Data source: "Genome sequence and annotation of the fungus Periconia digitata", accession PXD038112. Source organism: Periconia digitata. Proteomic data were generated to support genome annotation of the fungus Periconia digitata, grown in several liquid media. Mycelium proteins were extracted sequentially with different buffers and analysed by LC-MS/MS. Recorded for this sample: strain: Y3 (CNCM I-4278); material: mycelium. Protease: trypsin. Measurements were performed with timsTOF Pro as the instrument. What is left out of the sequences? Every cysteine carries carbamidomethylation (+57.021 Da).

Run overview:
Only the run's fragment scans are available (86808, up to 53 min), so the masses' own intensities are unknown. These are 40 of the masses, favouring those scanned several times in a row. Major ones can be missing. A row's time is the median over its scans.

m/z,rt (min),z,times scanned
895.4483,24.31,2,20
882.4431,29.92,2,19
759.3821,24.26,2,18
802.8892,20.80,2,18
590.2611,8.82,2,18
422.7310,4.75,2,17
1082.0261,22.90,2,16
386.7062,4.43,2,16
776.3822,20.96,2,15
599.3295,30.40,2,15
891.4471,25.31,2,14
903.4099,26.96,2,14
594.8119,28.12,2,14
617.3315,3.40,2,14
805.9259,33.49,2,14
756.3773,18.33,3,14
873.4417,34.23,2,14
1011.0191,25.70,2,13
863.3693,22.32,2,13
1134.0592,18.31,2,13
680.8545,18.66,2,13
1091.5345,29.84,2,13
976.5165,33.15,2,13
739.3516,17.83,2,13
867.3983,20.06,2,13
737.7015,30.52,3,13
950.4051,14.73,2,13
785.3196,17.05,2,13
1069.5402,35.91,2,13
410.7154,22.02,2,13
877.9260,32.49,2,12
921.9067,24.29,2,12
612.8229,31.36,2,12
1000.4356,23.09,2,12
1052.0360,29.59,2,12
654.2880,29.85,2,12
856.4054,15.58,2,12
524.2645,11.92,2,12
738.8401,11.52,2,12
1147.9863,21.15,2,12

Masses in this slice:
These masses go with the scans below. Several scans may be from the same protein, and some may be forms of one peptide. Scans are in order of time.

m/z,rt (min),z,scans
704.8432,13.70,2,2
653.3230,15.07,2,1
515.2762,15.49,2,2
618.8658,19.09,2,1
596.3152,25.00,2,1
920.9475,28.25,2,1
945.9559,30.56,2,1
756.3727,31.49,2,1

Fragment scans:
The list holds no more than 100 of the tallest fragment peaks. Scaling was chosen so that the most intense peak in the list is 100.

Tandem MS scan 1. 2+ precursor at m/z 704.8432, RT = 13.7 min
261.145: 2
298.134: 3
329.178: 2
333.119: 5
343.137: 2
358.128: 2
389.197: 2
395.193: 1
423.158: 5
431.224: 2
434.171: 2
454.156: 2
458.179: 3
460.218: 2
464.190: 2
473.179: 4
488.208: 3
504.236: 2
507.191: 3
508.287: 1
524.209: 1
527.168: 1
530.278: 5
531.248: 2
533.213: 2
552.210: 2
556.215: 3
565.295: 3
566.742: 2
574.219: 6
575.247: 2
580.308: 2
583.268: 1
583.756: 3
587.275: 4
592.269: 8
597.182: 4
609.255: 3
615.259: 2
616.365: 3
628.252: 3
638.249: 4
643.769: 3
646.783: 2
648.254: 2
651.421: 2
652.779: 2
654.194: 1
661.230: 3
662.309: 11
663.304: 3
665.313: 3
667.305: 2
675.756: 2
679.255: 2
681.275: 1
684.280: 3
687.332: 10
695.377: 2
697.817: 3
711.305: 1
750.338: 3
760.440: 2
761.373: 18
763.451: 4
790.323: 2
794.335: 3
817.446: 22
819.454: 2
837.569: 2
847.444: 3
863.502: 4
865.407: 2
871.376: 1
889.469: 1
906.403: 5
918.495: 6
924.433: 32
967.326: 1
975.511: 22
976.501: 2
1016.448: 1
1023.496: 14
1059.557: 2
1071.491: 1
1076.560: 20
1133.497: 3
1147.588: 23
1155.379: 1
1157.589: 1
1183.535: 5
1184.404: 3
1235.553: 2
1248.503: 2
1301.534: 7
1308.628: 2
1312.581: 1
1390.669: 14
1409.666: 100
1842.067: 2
Peak annotations:
616.365 y6
760.440 y8 +GS
817.446 y9 +G
918.495 y10 +T
975.511 y11 +G
1076.560 y12 +T
1147.588 y13 +A
333.119 b3 +TCA
434.171 b4 +T
906.403 b10
1133.497 b13 +AGV
530.278 y12-NH3^2
565.295 y13-H2O^2
473.179 b5-H2O
574.219 b6-H2O
1016.448 b12-H2O
329.178 int. GSLA
Likeliest peptide: TCATGTGGSLAGVTR (confidence 0.99)
Protein: Cysteine synthase 1 (PDIGIT_LOCUS2565, A0A9W4XR07)

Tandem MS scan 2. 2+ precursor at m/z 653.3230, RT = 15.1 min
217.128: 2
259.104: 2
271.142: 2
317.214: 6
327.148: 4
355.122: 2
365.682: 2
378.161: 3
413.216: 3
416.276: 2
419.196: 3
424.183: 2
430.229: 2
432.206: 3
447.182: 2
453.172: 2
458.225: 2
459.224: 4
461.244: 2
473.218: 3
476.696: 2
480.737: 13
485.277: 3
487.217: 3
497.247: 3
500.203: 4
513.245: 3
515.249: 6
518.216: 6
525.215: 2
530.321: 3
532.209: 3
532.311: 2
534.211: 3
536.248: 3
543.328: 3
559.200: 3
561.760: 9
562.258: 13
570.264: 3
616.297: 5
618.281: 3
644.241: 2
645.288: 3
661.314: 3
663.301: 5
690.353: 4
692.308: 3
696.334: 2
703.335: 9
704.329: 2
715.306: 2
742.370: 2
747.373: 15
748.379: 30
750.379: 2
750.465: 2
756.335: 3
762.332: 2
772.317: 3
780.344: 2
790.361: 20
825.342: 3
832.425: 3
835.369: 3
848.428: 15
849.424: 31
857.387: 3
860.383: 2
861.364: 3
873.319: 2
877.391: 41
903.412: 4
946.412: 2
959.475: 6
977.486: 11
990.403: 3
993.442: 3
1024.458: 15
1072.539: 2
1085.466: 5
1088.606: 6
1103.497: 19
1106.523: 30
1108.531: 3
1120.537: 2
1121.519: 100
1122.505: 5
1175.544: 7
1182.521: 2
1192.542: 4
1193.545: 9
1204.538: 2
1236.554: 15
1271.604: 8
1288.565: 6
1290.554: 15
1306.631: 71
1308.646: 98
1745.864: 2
Peak annotations:
317.214 y3 +LGK
416.276 y4 +V
530.321 y5 +N
690.353 y6 +C
747.373 y7 +G
848.428 y8 +T
1192.542 y11 +SEQ
458.225 b4
616.297 b6 +TG
365.682 y7-NH3^2
959.475 y9-NH3
1175.544 y11-NH3
873.319 b8-NH3
1085.466 b10-NH3
Likeliest peptide: LSEQTGCNVLGK (confidence 0.75)
Protein: Cysteine synthase 1 (PDIGIT_LOCUS2565, A0A9W4XR07), if the peptide is right

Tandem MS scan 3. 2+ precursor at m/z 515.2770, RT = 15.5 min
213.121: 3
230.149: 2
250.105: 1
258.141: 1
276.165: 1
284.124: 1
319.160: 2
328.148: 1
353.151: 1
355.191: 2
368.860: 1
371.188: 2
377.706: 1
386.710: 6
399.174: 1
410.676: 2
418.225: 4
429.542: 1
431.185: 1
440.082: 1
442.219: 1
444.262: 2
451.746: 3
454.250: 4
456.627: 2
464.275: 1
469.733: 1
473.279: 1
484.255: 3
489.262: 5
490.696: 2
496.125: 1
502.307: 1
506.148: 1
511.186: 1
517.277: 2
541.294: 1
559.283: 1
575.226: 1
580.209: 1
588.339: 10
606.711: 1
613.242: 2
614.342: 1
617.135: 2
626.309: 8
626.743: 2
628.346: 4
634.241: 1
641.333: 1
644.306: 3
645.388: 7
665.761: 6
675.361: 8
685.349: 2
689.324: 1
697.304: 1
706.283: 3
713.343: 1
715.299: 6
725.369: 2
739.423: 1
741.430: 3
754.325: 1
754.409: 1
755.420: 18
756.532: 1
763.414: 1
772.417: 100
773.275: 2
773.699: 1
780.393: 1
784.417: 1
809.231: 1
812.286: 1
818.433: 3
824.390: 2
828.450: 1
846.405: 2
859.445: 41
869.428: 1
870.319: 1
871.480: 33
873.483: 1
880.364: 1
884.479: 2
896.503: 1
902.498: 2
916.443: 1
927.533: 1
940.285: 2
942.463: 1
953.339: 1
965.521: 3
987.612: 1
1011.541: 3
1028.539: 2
Peak annotations: -
Likeliest peptide: no confident match

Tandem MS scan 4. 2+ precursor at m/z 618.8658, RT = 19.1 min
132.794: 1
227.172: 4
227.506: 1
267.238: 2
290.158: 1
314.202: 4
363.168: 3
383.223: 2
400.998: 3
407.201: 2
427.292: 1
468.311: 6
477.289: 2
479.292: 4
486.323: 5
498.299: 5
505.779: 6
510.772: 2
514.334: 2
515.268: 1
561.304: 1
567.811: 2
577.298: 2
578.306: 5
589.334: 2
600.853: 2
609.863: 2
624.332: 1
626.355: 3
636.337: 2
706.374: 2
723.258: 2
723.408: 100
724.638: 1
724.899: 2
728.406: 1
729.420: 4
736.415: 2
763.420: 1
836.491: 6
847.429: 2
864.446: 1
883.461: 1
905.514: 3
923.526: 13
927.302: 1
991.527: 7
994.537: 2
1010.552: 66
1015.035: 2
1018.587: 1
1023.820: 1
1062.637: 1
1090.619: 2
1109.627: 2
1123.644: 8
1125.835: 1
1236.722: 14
Peak annotations:
498.299 y4
626.355 y5 +Q
723.408 y6 +P
836.491 y7 +I
923.526 y8 +S
1010.552 y9 +S
505.779 y9^2
1123.644 y10 +L
227.172 b2 +LL
314.202 b3 +S
1090.619 b10
706.374 y6-NH3
905.514 y8-H2O
383.223 b4-H2O
609.863 precursor-H2O^2
1236.722 precursor
Likeliest peptide: LLSSIPQHLTK (confidence 0.99)
Protein: Cysteine synthase 1 (PDIGIT_LOCUS2565, A0A9W4XR07)

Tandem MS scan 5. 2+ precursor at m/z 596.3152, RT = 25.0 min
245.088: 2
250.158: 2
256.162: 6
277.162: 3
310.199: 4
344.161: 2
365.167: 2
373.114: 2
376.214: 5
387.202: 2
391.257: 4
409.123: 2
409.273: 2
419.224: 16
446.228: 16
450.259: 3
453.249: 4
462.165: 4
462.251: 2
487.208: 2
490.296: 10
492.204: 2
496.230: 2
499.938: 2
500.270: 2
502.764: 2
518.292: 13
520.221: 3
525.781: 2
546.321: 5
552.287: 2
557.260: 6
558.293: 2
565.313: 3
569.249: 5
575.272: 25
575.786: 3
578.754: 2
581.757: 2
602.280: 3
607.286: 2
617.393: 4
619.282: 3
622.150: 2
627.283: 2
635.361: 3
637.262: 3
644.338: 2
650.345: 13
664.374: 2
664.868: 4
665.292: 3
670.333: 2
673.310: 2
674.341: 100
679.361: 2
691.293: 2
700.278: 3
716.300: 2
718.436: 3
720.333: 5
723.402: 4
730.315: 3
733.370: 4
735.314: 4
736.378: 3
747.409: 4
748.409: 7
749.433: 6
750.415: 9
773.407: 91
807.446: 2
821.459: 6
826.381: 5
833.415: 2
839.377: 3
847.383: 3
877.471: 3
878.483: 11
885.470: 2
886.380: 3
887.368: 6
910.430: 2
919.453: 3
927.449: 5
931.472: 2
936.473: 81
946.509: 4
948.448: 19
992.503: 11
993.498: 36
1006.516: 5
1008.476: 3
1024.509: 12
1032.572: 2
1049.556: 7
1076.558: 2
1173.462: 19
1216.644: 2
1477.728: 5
Peak annotations:
446.228 y4
575.272 y5 +E
674.341 y6 +V
773.407 y7 +V
387.202 y7^2
936.473 y8 +Y
1049.556 y9 +L
256.162 b3 +AAL
419.224 b4 +Y
518.292 b5 +V
557.260 y5-H2O
919.453 y8-NH3
552.287 y10-NH3^2
490.296 a5
Likeliest peptide: AALYVVEAAER (confidence 0.99)
Protein: Cysteine synthase 1 (PDIGIT_LOCUS2565, A0A9W4XR07)

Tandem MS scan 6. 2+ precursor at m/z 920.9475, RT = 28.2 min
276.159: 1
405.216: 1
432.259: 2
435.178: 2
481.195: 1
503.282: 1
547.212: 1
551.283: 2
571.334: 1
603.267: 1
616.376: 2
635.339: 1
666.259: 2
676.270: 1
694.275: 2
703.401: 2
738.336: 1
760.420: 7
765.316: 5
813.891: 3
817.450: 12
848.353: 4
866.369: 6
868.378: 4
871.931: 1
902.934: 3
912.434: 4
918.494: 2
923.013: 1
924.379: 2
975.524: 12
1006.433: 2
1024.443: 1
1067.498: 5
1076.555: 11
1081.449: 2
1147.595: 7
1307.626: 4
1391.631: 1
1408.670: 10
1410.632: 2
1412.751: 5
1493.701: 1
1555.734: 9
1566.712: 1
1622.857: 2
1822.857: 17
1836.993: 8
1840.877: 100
Against scan 1, this peptide measures about 432.21 Da heavier. Recurring here: that scan's y6, y9, y10, y11, y12 and y13. Moved by the same mass: scan 1's b3 to 765.316 (b7 here), b4 to 866.369 (b8 here).
Peak annotations:
276.159 y2 +TR
432.259 y4 +GV
503.282 y5 +A
616.376 y6 +L
703.401 y7 +S
760.420 y8 +G
817.450 y9 +G
918.494 y10 +T
975.524 y11 +G
1076.555 y12 +T
1147.595 y13 +A
1307.626 y14 +C
1408.670 y15 +T
1555.734 y16 +F
813.891 y17^2 +A
694.275 b6
765.316 b7 +A
866.369 b8 +T
1024.443 b10 +GT
1081.449 b11 +G
676.270 b6-H2O
848.353 b8-H2O
1006.433 b10-H2O
1391.631 b15-H2O
912.434 precursor-NH3^2
1840.877 precursor
Likeliest peptide: VDAFTCATGTGGSLAGVTR (confidence 0.99)
Protein: Cysteine synthase 1 (PDIGIT_LOCUS2565, A0A9W4XR07)

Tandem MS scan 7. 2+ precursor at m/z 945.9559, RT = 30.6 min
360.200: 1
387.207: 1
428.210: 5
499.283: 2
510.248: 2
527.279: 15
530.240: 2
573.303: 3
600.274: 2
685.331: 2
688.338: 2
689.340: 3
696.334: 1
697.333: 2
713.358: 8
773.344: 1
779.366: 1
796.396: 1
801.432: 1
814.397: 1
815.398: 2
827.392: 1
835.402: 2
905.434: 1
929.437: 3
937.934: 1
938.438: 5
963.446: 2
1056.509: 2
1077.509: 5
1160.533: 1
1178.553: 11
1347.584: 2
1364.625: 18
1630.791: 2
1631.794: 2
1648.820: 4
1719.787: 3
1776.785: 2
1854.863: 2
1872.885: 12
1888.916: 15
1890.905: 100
Peak annotations:
360.200 y3 +ANR
573.303 y5 +NV
688.338 y6 +D
835.402 y7 +F
963.446 y8 +Q
1077.509 y9 +N
1178.553 y10 +T
1364.625 y11 +W
428.210 b4
527.279 b5 +V
713.358 b6 +W
814.397 b7 +T
1056.509 b9 +NQ
530.240 y9-H2O^2
1160.533 y10-H2O
1347.584 y11-NH3
1630.791 y14-H2O
510.248 b5-NH3
696.334 b6-NH3
796.396 b7-H2O
499.283 a5
1890.905 precursor
1631.794 y14-H2O+i
Likeliest peptide: LENAVWTNQFDNVANR (confidence 0.99)
Protein: Cysteine synthase 1 (PDIGIT_LOCUS2565, A0A9W4XR07)

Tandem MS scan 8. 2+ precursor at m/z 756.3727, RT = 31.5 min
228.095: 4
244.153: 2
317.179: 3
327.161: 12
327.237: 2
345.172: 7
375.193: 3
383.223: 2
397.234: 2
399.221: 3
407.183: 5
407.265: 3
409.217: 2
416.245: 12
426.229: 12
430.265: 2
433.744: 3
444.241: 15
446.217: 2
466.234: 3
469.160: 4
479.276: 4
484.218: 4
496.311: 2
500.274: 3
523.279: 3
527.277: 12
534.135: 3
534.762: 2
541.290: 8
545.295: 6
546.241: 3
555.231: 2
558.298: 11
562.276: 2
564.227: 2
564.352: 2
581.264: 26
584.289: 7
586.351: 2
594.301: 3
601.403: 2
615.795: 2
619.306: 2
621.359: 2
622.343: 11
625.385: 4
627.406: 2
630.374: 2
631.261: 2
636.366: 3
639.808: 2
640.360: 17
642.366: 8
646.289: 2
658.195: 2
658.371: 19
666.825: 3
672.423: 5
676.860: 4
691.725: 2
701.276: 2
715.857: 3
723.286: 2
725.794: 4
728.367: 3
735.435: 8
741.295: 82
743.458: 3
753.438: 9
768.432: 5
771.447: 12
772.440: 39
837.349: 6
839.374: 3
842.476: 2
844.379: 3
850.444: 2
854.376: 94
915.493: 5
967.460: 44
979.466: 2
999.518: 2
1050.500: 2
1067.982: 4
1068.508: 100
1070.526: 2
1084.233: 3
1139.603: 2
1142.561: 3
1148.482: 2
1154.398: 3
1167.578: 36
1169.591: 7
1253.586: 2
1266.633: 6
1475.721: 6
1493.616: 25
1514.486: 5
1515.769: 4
Peak annotations:
409.217 y3 +AYR
466.234 y4 +G
581.264 y5 +D
741.295 y6 +C
854.376 y7 +L
967.460 y8 +L
1068.508 y9 +T
534.762 y9^2
1167.578 y10 +V
584.289 y10^2
1266.633 y11 +V
345.172 b4
444.241 b5 +V
545.295 b6 +T
658.371 b7 +L
771.447 b8 +L
564.227 y5-NH3
723.286 y6-H2O
837.349 y7-NH3
1050.500 y9-H2O
228.095 b3-H2O
327.161 b4-H2O
426.229 b5-H2O
527.277 b6-H2O
640.360 b7-H2O
753.438 b8-H2O
317.179 a4
416.245 a5
630.374 a7
743.458 a8
Likeliest peptide: GSTVVTLLCDGAYR (confidence 0.99)
Protein: Cysteine synthase 1 (PDIGIT_LOCUS2565, A0A9W4XR07)

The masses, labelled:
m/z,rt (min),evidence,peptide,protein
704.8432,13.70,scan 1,TCATGTGGSLAGVTR,Cysteine synthase 1 (A0A9W4XR07)
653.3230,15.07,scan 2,LSEQTGCNVLGK (uncertain),"Cysteine synthase 1 (A0A9W4XR07), if the peptide is right"
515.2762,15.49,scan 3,unknown,-
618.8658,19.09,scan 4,LLSSIPQHLTK,Cysteine synthase 1 (A0A9W4XR07)
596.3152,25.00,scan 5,AALYVVEAAER,Cysteine synthase 1 (A0A9W4XR07)
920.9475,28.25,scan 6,VDAFTCATGTGGSLAGVTR,Cysteine synthase 1 (A0A9W4XR07)
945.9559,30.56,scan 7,LENAVWTNQFDNVANR,Cysteine synthase 1 (A0A9W4XR07)
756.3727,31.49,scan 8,GSTVVTLLCDGAYR,Cysteine synthase 1 (A0A9W4XR07)

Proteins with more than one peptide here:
- Scans 1, 4, 5, 6, 7 and 8: 6 peptides of Cysteine synthase 1 (PDIGIT_LOCUS2565, A0A9W4XR07). These scans cover residues 84-94, 175-190, 209-227, 334-347 and 363-373 of its 378 residues. Scan 2 may belong here too.